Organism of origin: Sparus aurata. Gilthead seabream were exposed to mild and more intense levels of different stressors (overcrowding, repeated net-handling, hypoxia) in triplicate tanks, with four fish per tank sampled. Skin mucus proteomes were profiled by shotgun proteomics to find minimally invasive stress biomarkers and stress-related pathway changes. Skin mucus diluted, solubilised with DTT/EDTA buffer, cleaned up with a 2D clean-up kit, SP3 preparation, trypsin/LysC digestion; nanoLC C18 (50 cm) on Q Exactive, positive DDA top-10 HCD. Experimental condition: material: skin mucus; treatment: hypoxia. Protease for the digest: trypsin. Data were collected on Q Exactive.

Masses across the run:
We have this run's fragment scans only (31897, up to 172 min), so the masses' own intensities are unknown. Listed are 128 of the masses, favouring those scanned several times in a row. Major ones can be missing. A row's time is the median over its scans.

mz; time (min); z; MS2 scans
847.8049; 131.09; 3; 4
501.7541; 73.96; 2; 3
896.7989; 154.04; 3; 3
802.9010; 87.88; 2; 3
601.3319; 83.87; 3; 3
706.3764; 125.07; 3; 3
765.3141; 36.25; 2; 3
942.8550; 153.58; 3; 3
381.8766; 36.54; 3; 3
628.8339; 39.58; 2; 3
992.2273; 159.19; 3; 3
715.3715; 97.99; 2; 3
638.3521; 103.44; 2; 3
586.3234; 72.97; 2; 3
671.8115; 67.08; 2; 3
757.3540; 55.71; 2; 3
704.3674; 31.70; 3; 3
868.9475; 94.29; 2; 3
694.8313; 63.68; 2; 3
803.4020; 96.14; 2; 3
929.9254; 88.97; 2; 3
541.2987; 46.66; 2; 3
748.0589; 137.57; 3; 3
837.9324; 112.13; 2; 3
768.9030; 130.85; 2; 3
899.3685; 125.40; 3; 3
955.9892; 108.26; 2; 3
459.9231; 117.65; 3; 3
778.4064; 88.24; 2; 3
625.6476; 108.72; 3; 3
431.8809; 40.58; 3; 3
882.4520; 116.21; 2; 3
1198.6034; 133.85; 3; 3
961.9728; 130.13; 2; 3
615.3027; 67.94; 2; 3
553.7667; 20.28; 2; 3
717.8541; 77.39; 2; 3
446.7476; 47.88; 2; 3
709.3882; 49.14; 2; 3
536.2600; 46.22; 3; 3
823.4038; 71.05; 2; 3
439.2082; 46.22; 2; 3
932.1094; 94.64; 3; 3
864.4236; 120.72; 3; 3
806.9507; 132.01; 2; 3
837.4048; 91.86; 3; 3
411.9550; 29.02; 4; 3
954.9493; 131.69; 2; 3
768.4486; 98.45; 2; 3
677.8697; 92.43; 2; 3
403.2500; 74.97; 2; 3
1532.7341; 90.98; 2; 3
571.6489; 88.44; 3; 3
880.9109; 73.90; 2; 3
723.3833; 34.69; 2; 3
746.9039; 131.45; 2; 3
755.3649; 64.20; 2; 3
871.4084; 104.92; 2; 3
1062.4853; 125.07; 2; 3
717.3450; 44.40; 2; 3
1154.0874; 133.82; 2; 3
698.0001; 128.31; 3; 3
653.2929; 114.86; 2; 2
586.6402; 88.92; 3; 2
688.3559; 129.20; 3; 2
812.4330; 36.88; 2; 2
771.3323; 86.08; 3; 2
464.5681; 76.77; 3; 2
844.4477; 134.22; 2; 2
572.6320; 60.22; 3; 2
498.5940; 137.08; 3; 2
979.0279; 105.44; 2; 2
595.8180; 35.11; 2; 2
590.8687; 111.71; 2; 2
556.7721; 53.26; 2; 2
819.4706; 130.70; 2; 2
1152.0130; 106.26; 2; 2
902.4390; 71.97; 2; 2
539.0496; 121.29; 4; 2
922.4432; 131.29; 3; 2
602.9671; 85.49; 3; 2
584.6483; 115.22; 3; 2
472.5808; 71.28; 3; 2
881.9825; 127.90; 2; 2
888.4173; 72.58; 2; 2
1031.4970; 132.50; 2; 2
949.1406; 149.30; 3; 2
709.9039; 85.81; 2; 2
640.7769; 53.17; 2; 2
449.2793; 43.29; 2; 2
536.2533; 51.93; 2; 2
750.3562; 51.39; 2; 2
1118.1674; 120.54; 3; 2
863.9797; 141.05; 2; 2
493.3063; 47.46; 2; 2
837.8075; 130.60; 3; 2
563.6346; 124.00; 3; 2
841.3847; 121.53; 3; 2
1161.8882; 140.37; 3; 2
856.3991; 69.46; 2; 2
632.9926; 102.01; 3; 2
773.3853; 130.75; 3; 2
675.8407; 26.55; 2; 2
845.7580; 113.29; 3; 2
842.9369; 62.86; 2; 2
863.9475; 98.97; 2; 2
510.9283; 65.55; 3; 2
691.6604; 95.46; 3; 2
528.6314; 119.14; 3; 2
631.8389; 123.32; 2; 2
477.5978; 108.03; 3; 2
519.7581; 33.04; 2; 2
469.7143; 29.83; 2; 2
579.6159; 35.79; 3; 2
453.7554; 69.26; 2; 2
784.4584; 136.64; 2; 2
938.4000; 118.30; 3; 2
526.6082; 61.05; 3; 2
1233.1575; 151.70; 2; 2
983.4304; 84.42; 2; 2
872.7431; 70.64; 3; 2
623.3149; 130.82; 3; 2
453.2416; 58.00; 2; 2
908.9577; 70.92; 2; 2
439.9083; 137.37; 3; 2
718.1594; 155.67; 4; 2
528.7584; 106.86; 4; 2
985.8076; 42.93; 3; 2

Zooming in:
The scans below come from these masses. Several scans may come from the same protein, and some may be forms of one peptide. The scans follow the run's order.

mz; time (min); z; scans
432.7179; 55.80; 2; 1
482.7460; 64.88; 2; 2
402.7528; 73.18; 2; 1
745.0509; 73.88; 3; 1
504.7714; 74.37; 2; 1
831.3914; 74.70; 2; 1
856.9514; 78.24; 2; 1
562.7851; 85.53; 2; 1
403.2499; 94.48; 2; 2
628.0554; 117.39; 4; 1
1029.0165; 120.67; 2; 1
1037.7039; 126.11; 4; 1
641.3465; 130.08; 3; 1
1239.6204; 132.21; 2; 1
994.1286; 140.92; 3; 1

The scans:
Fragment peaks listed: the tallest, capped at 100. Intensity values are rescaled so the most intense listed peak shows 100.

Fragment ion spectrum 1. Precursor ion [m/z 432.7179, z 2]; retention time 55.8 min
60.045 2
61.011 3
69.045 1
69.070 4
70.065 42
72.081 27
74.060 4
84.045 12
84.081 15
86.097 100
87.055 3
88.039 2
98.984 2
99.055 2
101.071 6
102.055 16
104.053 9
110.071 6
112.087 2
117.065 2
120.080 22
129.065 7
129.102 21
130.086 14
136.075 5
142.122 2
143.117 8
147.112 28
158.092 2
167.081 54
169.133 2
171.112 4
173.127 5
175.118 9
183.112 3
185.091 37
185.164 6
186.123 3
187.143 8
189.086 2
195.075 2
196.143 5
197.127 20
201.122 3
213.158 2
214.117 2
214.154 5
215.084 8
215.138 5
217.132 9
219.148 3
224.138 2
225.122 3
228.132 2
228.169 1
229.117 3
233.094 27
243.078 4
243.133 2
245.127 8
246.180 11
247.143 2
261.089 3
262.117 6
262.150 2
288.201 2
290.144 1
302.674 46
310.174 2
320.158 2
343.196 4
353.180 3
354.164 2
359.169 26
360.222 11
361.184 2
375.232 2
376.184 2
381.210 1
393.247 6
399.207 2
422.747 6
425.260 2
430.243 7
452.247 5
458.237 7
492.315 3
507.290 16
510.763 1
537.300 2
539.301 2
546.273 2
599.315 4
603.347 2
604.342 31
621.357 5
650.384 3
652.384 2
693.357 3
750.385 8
Possible peptides:
1) EMPFNVK (99%)
Source protein: Leukocyte elastase inhibitor (SERPINB1, A0A671VW89)
Assignments: 302.67 = y5(2+), 70.07 = imm. P, 604.34 = y5, 147.11 = y1, 72.08 = imm. V, 233.09 = a2, 359.17 = int PFN, 120.08 = imm. F, 129.10 = y1-H2O, 507.29 = y4, 102.06 = a1, 84.08 = imm. K-NH3, 130.09 = y1-NH3, 84.05 = imm. E-H2O, 360.22 = y3, 246.18 = y2, 104.05 = imm. M, 458.24 = int PFNV, 243.08 = b2-H2O, 343.20 = y3-NH3, 87.06 = imm. N, 261.09 = b2, 361.18 = int FNV, 228.17 = y2-H2O

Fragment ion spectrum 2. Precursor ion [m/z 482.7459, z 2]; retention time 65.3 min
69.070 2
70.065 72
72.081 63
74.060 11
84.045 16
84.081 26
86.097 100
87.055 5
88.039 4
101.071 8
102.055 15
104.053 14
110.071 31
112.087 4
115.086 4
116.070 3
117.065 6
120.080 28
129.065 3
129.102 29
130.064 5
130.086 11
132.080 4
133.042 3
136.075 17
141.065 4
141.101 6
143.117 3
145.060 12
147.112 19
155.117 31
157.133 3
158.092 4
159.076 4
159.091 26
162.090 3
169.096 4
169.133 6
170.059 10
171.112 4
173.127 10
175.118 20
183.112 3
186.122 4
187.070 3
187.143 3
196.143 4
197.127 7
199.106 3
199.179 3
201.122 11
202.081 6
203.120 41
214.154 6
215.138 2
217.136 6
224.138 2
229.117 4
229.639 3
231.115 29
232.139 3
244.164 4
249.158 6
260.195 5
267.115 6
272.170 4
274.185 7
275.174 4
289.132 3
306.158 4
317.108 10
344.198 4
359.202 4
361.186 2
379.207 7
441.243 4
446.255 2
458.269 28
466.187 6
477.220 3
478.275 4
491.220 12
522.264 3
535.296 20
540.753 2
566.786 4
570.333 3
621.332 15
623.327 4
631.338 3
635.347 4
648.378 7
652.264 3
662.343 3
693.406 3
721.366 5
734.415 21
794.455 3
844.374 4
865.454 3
Possible peptides:
1) SGGDLGVFGR (99%)
Source protein: Peptidyl-prolyl cis-trans isomerase (PIN1, A0A671U947)
Assignments: 86.10 = imm. L/I, 72.08 = imm. V, 120.08 = imm. F, 175.12 = y1, 535.30 = y5, 145.06 = b2, 317.11 = b4, 379.21 = y3, 648.38 = y6, 117.07 = a2, 202.08 = b3, 88.04 = imm. D, 158.09 = y1-NH3, 112.09 = imm. R-NH3, 478.28 = y4, 232.14 = y2, 361.19 = int GVFG

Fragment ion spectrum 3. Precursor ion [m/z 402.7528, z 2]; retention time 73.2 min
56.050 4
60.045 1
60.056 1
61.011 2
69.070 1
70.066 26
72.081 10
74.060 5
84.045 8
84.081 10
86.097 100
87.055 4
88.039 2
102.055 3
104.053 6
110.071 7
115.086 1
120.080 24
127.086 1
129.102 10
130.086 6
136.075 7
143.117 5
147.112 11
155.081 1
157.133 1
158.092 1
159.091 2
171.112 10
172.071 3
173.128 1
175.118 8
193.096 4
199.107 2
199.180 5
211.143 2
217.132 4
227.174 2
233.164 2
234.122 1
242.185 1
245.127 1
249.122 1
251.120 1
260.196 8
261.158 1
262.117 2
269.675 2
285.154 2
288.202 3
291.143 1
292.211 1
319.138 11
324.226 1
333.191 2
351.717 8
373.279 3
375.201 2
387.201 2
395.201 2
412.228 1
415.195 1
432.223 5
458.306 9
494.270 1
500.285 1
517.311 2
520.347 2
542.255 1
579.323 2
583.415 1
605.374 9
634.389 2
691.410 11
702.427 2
Possible peptides:
1) LGNFILK (99%)
Source protein: AIG1-type G domain-containing protein (A0A671UBE0)
Assignments: 86.10 = imm. L/I, 120.08 = imm. F, 319.14 = int GNF, 691.41 = y6, 147.11 = y1, 84.08 = imm. K-NH3, 129.10 = y1-H2O, 171.11 = b2, 260.20 = y2, 130.09 = y1-NH3, 143.12 = a2, 199.18 = int IL-CO, 432.22 = b4, 87.06 = imm. N, 172.07 = int GN, 373.28 = y3, 634.39 = y5, 262.12 = int NF, 285.15 = b3, 375.20 = int NFI, 227.17 = int IL, 520.35 = y4, 233.16 = int FI-CO, 234.12 = int NF-CO, 415.20 = b4-NH3, 261.16 = int FI, 242.19 = y2-H2O

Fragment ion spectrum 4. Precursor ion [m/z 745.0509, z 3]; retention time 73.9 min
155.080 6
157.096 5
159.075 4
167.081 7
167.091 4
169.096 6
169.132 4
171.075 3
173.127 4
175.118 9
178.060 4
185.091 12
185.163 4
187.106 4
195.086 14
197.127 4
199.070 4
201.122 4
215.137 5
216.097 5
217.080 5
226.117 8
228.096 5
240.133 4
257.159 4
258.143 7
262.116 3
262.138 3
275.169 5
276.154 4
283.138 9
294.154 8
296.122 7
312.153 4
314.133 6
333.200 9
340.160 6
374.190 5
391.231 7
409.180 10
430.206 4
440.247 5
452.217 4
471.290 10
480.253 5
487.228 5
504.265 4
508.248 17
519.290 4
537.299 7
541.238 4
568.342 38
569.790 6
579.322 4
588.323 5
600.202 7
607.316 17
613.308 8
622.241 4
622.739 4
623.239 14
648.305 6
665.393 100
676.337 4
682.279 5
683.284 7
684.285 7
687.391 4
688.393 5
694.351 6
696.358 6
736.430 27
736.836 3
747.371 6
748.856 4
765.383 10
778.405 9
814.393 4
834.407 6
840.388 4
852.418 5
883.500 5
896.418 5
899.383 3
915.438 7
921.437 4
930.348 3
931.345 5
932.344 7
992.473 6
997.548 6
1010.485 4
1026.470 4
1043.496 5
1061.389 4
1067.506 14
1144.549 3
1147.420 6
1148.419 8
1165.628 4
Possible peptides: no reliable match

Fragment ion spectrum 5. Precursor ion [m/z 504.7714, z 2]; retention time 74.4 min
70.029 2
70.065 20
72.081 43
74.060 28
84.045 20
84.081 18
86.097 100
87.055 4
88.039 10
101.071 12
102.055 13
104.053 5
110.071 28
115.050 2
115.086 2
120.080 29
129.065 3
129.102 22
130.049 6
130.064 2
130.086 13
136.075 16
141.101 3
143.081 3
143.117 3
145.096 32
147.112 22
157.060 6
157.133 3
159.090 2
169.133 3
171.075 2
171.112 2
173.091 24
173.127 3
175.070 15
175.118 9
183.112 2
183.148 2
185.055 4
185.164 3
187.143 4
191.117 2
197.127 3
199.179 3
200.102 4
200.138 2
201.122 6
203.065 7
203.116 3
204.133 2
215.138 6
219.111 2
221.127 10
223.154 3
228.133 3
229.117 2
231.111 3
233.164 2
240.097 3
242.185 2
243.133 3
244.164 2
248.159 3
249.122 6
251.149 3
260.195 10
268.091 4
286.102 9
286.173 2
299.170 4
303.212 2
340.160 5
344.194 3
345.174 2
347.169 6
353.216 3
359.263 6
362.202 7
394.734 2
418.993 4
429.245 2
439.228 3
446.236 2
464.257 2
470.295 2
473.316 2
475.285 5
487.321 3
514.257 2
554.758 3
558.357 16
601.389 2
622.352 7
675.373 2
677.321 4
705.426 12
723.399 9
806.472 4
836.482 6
Possible peptides:
1) DSTFAQVLK (99%)
Source protein: CCR4-NOT transcription complex subunit 9 (CNOT9, A0A671U5S4)
Assignments: 86.10 = imm. L/I, 72.08 = imm. V, 120.08 = imm. F, 74.06 = imm. T, 129.10 = y1-H2O, 147.11 = y1, 84.05 = imm. Q-NH3, 84.08 = imm. K-NH3, 558.36 = y5, 175.07 = a2, 130.09 = y1-NH3, 705.43 = y6, 101.07 = imm. Q, 88.04 = a1, 260.20 = y2, 286.10 = b3-H2O, 203.07 = b2, 359.26 = y3, 347.17 = int FAQ, 299.17 = int AQV, 806.47 = y7, 185.06 = b2-H2O, 487.32 = y4, 353.22 = y6(2+), 244.16 = y4(2+), 470.30 = y4-NH3, 446.24 = int FAQV, 242.19 = y2-H2O, 394.73 = y7-H2O(2+)
Apparently also in the isolation window: TALTFLNTK (2+, m/z 504.79): 173.09 = b2, 248.16 = y2, 286.17 = b3, 362.20 = y3, 475.29 = y4, 622.35 = y5, 723.40 = y6, 836.48 = y7

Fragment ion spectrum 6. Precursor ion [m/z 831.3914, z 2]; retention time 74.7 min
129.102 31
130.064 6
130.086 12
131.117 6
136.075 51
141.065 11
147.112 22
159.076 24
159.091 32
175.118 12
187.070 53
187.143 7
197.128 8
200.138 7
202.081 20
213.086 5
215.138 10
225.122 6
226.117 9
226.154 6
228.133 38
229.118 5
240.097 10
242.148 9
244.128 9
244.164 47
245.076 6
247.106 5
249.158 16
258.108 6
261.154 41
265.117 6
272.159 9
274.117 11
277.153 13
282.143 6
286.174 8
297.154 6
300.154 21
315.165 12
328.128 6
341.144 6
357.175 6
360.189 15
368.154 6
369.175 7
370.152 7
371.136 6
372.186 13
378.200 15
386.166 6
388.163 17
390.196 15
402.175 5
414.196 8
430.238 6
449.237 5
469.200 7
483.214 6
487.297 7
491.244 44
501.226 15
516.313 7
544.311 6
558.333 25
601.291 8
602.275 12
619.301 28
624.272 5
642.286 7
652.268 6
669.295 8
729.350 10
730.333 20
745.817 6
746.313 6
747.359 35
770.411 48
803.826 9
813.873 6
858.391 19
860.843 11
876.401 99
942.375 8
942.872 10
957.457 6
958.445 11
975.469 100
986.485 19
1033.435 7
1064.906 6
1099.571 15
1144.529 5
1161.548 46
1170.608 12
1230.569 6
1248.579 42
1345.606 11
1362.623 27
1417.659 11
Possible peptides:
1) GEINSWVEQQTENK (99%)
Source protein: Leukocyte elastase inhibitor (SERPINB1, A0A671VW89)
Assignments: 975.47 = y8, 876.40 = y7, 187.07 = b2, 1161.55 = y9, 491.24 = y4, 1248.58 = y10, 261.15 = y2, 228.13 = int IN, 747.36 = y6, 159.09 = imm. W, 129.10 = y1-H2O, 619.30 = y5, 1362.62 = y11, 159.08 = a2, 147.11 = y1, 300.15 = b3, 202.08 = int NS, 730.33 = y6-NH3, 858.39 = y7-H2O, 390.20 = y3, 501.23 = b5, 372.19 = y3-H2O, 315.17 = int INS, 602.28 = y5-NH3, 130.09 = y1-NH3, 1345.61 = y11-NH3, 274.12 = int SW, 958.45 = y8-NH3, 729.35 = y6-H2O, 240.10 = int EQ-H2O, 244.13 = y2-NH3, 272.16 = a3, 601.29 = y5-H2O, 414.20 = b4, 669.30 = b6-H2O, 200.14 = int IN-CO, 357.18 = int EIN, 368.15 = int EQQ-H2O, 1230.57 = y10-H2O, 297.15 = int INS-H2O, 483.21 = b5-H2O, 282.14 = b3-H2O, 957.46 = y8-H2O, 258.11 = int EQ, 386.17 = int EQQ, 1144.53 = y9-NH3, 229.12 = int VE

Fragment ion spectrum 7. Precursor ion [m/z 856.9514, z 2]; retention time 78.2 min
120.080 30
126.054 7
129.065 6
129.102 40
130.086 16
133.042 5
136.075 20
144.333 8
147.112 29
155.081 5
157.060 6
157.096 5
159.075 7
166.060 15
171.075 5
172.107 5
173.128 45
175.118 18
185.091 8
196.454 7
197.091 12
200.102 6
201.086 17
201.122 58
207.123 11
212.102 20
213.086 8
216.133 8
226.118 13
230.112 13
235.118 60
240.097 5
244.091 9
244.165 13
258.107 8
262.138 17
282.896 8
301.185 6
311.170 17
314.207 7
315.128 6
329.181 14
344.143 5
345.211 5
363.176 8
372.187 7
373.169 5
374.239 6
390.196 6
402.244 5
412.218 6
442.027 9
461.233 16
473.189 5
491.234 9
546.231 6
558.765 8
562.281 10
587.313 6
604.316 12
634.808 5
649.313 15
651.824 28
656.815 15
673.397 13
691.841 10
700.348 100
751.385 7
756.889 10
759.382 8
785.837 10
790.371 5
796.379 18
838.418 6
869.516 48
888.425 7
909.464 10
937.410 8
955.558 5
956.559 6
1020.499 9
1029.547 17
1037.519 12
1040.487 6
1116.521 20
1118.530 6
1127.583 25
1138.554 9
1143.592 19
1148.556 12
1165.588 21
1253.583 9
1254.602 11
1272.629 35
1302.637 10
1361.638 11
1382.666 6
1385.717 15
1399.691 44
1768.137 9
Possible peptides:
1) SIIPHQQLFSTAQDK (99%)
Source protein: Peptide-N(4)-(N-acetyl-beta-glucosaminyl)asparagine amidase (NGLY1, A0A671WCM9)
Assignments: 700.35 = y12(2+), 201.12 = b2, 173.13 = a2, 1399.69 = y12, 129.10 = y1-H2O, 120.08 = imm. F, 147.11 = y1, 651.82 = y11(2+), 1165.59 = y10, 796.38 = y7, 262.14 = y2, 130.09 = y1-NH3, 461.23 = y4, 649.31 = y6, 604.32 = int PHQQL, 1148.56 = y10-NH3, 1037.52 = y9, 691.84 = y12-NH3(2+), 562.28 = y5, 756.89 = y13(2+), 909.46 = y8, 1302.64 = y11, 1020.50 = y9-NH3, 491.23 = int PHQQ, 363.18 = int PHQ, 751.39 = int PHQQLF, 372.19 = y3-H2O, 314.21 = b3, 315.13 = int AQD, 1382.67 = y12-NH3, 390.20 = y3, 373.17 = y3-NH3

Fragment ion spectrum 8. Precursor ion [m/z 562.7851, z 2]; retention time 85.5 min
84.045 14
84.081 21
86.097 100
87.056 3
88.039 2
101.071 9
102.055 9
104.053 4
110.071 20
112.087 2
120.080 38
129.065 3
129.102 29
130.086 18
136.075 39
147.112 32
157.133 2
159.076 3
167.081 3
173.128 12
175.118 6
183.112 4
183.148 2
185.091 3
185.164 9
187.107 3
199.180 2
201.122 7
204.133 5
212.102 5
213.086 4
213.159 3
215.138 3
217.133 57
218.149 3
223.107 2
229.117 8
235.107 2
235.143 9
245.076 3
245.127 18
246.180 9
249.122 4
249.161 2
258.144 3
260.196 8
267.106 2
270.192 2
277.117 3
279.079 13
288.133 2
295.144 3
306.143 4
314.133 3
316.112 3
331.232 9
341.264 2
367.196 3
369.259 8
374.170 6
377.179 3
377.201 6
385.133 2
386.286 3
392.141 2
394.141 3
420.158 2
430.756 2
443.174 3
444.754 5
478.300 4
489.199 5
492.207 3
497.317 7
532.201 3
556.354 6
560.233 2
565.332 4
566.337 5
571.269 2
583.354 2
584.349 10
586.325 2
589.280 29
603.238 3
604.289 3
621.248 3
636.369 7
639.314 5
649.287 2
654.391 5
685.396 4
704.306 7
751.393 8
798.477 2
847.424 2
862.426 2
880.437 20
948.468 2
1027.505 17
Possible peptides:
1) PFEDASFALK (99%)
Source protein: Peptidyl-prolyl cis-trans isomerase (PIN1, A0A671U947)
Assignments: 86.10 = imm. L/I, 217.13 = a2, 120.08 = imm. F, 147.11 = y1, 129.10 = y1-H2O, 84.08 = imm. K-NH3, 880.44 = y8, 245.13 = b2, 130.09 = y1-NH3, 1027.51 = y9, 84.05 = imm. E-H2O, 102.06 = imm. E, 331.23 = y3, 751.39 = y7, 260.20 = y2, 636.37 = y6, 374.17 = b3, 489.20 = b4, 478.30 = y4, 565.33 = y5, 306.14 = int ASF, 249.12 = int FE-CO, 367.20 = y7-H2O(2+), 277.12 = int FE, 316.11 = int EDA, 377.18 = int ASFA, 159.08 = int AS, 245.08 = int ED, 288.13 = int ASF-H2O, 862.43 = y8-H2O, 235.11 = int SF, 392.14 = int FED, 88.04 = imm. D, 560.23 = b5

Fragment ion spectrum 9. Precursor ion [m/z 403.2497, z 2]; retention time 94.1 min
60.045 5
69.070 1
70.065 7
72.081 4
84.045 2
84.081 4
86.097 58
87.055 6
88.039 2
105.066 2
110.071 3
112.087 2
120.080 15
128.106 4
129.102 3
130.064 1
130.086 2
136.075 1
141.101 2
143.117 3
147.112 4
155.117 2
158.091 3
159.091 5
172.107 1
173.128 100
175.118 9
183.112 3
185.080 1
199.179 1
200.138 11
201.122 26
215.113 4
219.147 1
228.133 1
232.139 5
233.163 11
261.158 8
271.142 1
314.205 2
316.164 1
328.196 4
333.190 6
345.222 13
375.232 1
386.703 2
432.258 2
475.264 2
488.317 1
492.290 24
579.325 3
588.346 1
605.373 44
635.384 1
Possible peptides:
1) SILFLGR (90%)
2) SILFIGR (5%)
Leucine and isoleucine cannot be told apart here.
Source protein: Leukocyte elastase inhibitor (SERPINB1, A0A671VW89)
Assignments (top candidate): 173.13 = a2, 86.10 = imm. L/I, 605.37 = y5, 201.12 = b2, 492.29 = y4, 120.08 = imm. F, 345.22 = y3, 233.16 = int LF-CO, 175.12 = y1, 261.16 = int LF, 232.14 = y2, 60.05 = a1, 328.20 = y3-NH3, 215.11 = y2-NH3, 183.11 = b2-H2O, 158.09 = y1-NH3, 112.09 = imm. R-NH3, 314.21 = b3, 475.26 = y4-NH3, 588.35 = y5-NH3

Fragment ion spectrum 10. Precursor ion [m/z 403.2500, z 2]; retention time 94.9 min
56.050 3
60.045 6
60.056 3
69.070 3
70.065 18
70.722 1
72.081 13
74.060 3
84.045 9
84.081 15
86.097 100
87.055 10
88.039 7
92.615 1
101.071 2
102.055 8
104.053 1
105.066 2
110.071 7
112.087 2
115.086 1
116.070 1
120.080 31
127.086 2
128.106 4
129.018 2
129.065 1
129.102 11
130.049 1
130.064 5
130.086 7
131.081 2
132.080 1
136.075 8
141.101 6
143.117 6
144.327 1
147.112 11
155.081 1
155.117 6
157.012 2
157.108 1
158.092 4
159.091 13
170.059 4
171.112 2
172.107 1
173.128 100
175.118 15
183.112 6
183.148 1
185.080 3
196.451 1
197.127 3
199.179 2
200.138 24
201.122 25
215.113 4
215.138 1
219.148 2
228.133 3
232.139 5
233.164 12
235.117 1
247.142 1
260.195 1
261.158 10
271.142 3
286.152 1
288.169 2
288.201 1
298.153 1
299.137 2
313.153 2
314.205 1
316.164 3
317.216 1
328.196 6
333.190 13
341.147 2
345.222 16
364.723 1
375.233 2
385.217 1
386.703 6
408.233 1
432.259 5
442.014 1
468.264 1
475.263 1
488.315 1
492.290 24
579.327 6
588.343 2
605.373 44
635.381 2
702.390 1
The same precursor as scan 9. The peaks in common include scan 9's b2, b3, y1, y2, y3, y4 and y5.
Possible peptides:
1) SILFLGR (90%)
2) SILFIGR (5%)
Leucine and isoleucine cannot be told apart here.
Source protein: Leukocyte elastase inhibitor (SERPINB1, A0A671VW89)
Assignments (top candidate): 173.13 = a2, 86.10 = imm. L/I, 605.37 = y5, 120.08 = imm. F, 201.12 = b2, 492.29 = y4, 345.22 = y3, 175.12 = y1, 233.16 = int LF-CO, 261.16 = int LF, 143.12 = int LG-CO, 328.20 = y3-NH3, 183.11 = b2-H2O, 60.05 = a1, 232.14 = y2, 215.11 = y2-NH3, 158.09 = y1-NH3, 112.09 = imm. R-NH3, 588.34 = y5-NH3, 171.11 = int LG, 314.21 = b3, 475.26 = y4-NH3, 157.11 = y1-H2O

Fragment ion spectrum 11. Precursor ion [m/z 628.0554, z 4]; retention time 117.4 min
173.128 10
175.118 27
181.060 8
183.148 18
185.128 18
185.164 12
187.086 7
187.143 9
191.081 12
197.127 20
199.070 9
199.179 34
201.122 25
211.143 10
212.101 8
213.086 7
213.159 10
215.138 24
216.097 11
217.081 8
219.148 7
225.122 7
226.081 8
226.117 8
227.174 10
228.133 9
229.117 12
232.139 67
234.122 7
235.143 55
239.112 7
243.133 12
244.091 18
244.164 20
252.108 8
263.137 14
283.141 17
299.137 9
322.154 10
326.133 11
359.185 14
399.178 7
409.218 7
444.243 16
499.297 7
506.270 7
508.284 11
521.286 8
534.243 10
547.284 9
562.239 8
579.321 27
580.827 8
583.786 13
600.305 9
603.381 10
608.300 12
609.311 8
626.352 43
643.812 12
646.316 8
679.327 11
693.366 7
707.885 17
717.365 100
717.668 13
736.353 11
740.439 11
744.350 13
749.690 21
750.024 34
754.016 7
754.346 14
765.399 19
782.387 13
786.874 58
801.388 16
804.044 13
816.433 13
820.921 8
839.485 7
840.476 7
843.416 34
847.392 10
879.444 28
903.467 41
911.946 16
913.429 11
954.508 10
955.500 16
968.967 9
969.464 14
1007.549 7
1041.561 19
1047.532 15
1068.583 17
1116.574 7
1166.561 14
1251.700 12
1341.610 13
Possible peptides:
1) VYYFNHITNASQWERPVGDGR (99%)
Source protein: Peptidyl-prolyl cis-trans isomerase (PIN1, A0A671U947)
Assignments: 232.14 = y2, 786.87 = y14(2+), 235.14 = a2, 843.42 = y15(2+), 750.02 = y19(3+) 13C, 175.12 = y1, 749.69 = y19(3+), 911.95 = y16(2+), 969.46 = y17(2+) 13C, 263.14 = b2, 804.04 = y20(3+), 608.30 = y16(3+), 643.81 = y11(2+), 736.35 = y13(2+), 679.33 = y12(2+), 600.31 = y6, 968.97 = y17(2+), 646.32 = y17(3+), 562.24 = int YFNH, 399.18 = int FNH
Apparently also in the isolation window: LLQDYPISDVHTILTR (3+, m/z 628.68): 227.17 = b2, 603.38 = y5, 740.44 = y6, 1041.56 = y9, 1251.70 = y11

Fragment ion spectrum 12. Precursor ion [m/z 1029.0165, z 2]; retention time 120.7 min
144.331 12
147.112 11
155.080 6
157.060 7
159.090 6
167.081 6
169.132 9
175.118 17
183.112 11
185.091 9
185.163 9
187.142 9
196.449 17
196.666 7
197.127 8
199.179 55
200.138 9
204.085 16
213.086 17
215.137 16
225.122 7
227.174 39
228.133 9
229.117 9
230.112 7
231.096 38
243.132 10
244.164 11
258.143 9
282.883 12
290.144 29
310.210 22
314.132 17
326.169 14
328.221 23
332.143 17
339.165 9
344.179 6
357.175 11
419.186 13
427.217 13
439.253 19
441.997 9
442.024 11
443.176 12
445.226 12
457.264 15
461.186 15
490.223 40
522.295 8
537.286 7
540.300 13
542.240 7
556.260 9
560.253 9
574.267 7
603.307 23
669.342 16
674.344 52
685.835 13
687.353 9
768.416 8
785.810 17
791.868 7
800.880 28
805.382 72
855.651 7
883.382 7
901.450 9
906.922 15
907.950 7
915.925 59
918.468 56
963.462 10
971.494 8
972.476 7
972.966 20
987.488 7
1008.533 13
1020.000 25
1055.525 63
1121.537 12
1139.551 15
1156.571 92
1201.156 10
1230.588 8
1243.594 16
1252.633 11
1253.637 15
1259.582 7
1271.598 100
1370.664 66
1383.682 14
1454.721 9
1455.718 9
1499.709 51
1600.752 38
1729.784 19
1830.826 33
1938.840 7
Possible peptides:
1) ILTETEVDTHLMALAERD (99%)
Source protein: Proteasome subunit alpha type (LOC115573545, A0A671VIW7)
Assignments: 1271.60 = y11, 1156.57 = y10, 805.38 = y7, 1370.66 = y12, 1055.53 = y9, 915.93 = y16(2+), 918.47 = y8, 199.18 = a2, 674.34 = y6, 1499.71 = y13, 490.22 = y4, 227.17 = b2, 231.10 = int TE, 1600.75 = y14, 290.14 = y2, 800.88 = y14(2+), 1020.00 = parent-H2O(2+), 328.22 = b3, 603.31 = y5, 310.21 = b3-H2O, 439.25 = b4-H2O, 1729.78 = y15, 332.14 = int TET, 314.13 = int TET-H2O, 213.09 = int TE-H2O, 669.34 = b6-H2O, 215.14 = int LT, 1139.55 = b10, 461.19 = int TETE, 457.26 = b4, 906.92 = y16-H2O(2+), 1253.64 = b11 13C, 1383.68 = b12, 326.17 = int LTE-H2O, 685.84 = y12(2+), 540.30 = b5-H2O, 419.19 = y3, 1121.54 = b10-H2O, 445.23 = int LTET, 1252.63 = b11, 963.46 = y17-H2O(2+), 229.12 = int EV, 187.14 = int LT-CO, 1455.72 = b13 13C, 1454.72 = b13, 687.35 = b6, 901.45 = b8, 197.13 = int LT-H2O, 768.42 = b7-H2O, 972.48 = y17(2+), 791.87 = y14-H2O(2+), 344.18 = int LTE

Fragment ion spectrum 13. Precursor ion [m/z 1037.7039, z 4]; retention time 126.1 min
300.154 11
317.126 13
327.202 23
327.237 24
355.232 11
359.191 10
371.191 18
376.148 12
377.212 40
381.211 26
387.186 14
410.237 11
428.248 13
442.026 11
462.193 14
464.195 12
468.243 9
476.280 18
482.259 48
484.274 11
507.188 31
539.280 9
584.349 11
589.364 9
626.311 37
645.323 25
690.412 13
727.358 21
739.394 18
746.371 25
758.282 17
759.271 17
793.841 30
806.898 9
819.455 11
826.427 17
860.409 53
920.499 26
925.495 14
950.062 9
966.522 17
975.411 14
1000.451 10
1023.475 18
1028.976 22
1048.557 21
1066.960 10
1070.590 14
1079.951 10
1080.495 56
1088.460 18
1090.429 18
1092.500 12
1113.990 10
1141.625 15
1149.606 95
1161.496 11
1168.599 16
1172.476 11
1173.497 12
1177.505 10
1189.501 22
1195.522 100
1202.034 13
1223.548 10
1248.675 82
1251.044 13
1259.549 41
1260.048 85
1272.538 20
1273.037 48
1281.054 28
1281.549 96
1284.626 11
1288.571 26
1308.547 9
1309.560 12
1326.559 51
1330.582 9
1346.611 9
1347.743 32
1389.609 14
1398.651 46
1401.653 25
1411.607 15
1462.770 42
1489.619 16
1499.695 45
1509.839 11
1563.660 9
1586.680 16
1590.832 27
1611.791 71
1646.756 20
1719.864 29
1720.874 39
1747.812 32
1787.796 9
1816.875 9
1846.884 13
Possible peptides: no peptide assigned

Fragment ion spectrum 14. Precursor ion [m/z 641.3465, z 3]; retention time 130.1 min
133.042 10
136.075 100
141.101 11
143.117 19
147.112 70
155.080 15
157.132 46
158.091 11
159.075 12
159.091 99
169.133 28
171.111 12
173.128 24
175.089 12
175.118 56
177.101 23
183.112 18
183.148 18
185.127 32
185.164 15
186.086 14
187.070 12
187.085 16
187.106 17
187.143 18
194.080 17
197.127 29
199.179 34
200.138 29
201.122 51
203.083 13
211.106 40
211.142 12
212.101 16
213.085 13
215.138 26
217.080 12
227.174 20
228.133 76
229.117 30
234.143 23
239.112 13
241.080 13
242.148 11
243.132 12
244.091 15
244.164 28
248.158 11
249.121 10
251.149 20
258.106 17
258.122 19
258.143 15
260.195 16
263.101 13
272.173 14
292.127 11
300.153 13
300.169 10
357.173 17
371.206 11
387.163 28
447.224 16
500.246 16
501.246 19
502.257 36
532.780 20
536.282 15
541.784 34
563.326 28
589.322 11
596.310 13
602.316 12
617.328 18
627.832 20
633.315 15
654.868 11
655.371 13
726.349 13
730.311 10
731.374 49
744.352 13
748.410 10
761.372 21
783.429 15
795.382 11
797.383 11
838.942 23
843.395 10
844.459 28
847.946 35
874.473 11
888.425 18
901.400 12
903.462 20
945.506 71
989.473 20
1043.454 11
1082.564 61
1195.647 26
Possible peptides:
1) VQEAWLLHTINGLNASR (99%)
Source protein: Peptide-N(4)-(N-acetyl-beta-glucosaminyl)asparagine amidase (NGLY1, A0A671WCM9)
Assignments: 159.09 = imm. W, 228.13 = b2, 945.51 = y9, 1082.56 = y10, 175.12 = y1, 731.37 = y7, 211.11 = b2-NH3, 847.95 = y15(2+), 541.78 = y10(2+), 200.14 = a2, 844.46 = y8, 387.16 = int EAW, 1195.65 = y11, 838.94 = y15-H2O(2+), 532.78 = y10-H2O(2+), 903.46 = y16-NH3(2+), 617.33 = y6, 357.17 = b3, 500.25 = int EAWL, 447.22 = y4, 783.43 = y14(2+), 655.37 = y12(2+) 13C, 654.87 = y12(2+), 158.09 = y1-NH3, 589.32 = y11-H2O(2+), 371.21 = int AWL

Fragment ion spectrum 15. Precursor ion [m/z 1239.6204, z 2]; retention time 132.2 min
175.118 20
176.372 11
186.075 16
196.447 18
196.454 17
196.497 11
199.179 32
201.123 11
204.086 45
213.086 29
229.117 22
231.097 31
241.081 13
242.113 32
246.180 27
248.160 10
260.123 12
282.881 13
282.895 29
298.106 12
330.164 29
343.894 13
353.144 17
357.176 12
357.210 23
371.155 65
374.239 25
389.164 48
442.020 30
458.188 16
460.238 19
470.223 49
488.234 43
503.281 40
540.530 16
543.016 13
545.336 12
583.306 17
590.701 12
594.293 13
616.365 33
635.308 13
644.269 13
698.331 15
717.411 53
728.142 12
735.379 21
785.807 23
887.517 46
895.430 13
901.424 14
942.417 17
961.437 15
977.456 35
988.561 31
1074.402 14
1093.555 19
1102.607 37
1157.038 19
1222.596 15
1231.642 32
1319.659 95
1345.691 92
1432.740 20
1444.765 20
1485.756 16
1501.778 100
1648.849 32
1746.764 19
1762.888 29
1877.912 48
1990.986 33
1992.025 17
Possible peptides:
1) SATEVLDNFGVNENTGLTLEQVK (99%)
Source protein: Calcium-transporting ATPase (ATP2A3, A0A671TVP8)
Assignments: 1501.78 = y14, 1345.69 = y12, 371.16 = b4-H2O, 717.41 = y6, 470.22 = b5-H2O, 1877.91 = y17, 389.16 = b4, 887.52 = y8, 488.23 = b5, 503.28 = y4, 1102.61 = y10, 977.46 = b9, 1990.99 = y18, 616.37 = y5, 242.11 = b3-H2O, 1648.85 = y15, 1231.64 = y11, 988.56 = y9, 231.10 = int TE, 1762.89 = y16, 213.09 = int TE-H2O, 330.16 = int TEV, 246.18 = y2, 374.24 = y3, 357.21 = y3-NH3, 229.12 = int EV, 1444.77 = y13, 460.24 = a5, 583.31 = b6-H2O, 698.33 = b7-H2O, 260.12 = b3, 357.18 = int EQV, 201.12 = int EV-CO

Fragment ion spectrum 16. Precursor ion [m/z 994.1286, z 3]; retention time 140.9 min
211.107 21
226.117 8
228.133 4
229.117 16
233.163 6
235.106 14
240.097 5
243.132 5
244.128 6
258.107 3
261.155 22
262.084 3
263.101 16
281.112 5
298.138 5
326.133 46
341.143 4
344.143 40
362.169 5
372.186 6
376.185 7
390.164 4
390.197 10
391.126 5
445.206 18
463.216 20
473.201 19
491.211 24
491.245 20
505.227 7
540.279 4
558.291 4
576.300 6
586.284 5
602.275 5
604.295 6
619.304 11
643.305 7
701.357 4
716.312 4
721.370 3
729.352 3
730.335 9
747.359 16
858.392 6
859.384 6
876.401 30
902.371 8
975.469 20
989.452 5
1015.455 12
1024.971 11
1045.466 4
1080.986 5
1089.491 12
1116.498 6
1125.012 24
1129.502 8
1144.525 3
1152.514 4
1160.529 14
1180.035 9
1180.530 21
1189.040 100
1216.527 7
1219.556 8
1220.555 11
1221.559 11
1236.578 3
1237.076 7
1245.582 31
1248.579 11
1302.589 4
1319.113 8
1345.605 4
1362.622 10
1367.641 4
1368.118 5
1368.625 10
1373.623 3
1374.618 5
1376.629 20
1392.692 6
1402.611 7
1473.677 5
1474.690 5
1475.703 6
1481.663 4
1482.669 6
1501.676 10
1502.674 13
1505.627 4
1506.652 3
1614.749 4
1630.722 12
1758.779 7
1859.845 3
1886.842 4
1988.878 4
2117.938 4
Relative to scan 6, the neutral mass is about 1318.60 Da heavier. Recurring here: that scan's y3, y4, y5, y6, y7, y8, y10 and y11.
Possible peptides:
1) EVDFIGAAEAC[+57.0215]RGEINSWVEQQTENK (99%)
Source protein: Leukocyte elastase inhibitor (SERPINB1, A0A671VW89)
Assignments: 1189.04 = y21(2+), 326.13 = b3-H2O, 344.14 = b3, 876.40 = y7, 1125.01 = y19(2+), 491.21 = b4, 261.16 = y2, 211.11 = b2-H2O, 1180.53 = y21-NH3(2+), 463.22 = a4, 975.47 = y8, 491.25 = y4, 1376.63 = b13, 473.20 = b4-H2O, 229.12 = b2, 263.10 = int DF, 747.36 = y6, 1160.53 = y20(2+), 235.11 = int DF-CO, 1089.49 = y18(2+), 1024.97 = y17(2+), 619.30 = y5, 1248.58 = y10, 390.20 = y3, 1368.63 = y24-NH3(2+) 13C, 1362.62 = y11, 1180.04 = y21-H2O(2+), 730.34 = y6-NH3, 1319.11 = y23(2+), 643.31 = b6-H2O, 376.19 = int DFI, 372.19 = y3-H2O, 1475.70 = y12, 576.30 = a5, 604.30 = b5, 1116.50 = y19-NH3(2+), 244.13 = y2-NH3, 858.39 = y7-H2O, 1368.12 = y24-NH3(2+), 240.10 = int EQ-H2O, 602.28 = y5-NH3, 586.28 = b5-H2O, 989.45 = y16(2+), 362.17 = int VDF, 243.13 = int EI, 1080.99 = y18-NH3(2+), 1345.61 = y11-NH3, 1988.88 = b18-NH3, 228.13 = int IN, 729.35 = y6-H2O, 1144.53 = y9-NH3, 258.11 = int EQ

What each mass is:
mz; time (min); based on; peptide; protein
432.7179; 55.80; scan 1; EMPFNVK; SERPINB1
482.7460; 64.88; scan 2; SGGDLGVFGR; PIN1
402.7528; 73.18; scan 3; LGNFILK; AIG1-type G domain-containing protein (A0A671UBE0)
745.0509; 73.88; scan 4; no label; -
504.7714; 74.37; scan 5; DSTFAQVLK; CNOT9
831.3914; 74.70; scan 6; GEINSWVEQQTENK; SERPINB1
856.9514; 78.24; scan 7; SIIPHQQLFSTAQDK; NGLY1
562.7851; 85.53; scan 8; PFEDASFALK; PIN1
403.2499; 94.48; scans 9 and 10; SILFLGR; SERPINB1
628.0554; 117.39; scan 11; VYYFNHITNASQWERPVGDGR; PIN1
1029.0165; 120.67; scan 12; ILTETEVDTHLMALAERD; Proteasome subunit alpha type (A0A671VIW7)
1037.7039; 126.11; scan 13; no label; -
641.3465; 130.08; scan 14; VQEAWLLHTINGLNASR; NGLY1
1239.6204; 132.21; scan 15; SATEVLDNFGVNENTGLTLEQVK; ATP2A3
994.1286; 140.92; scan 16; EVDFIGAAEAC[+57.0215]RGEINSWVEQQTENK; SERPINB1

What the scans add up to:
- Scans 1, 6, 9, 10 and 16: 4 peptides of Leukocyte elastase inhibitor (SERPINB1, A0A671VW89). These scans cover residues 175-200, 239-245 and 426-432 of its 437 residues.
- Scans 2, 8 and 11: 3 peptides of Peptidyl-prolyl cis-trans isomerase (PIN1, A0A671U947). These scans cover residues 22-42, 111-120 and 126-135 of its 156 residues.
- Scans 7 and 14: 2 peptides of Peptide-N(4)-(N-acetyl-beta-glucosaminyl)asparagine amidase (NGLY1, A0A671WCM9). These scans cover residues 184-198 and 392-408 of its 640 residues.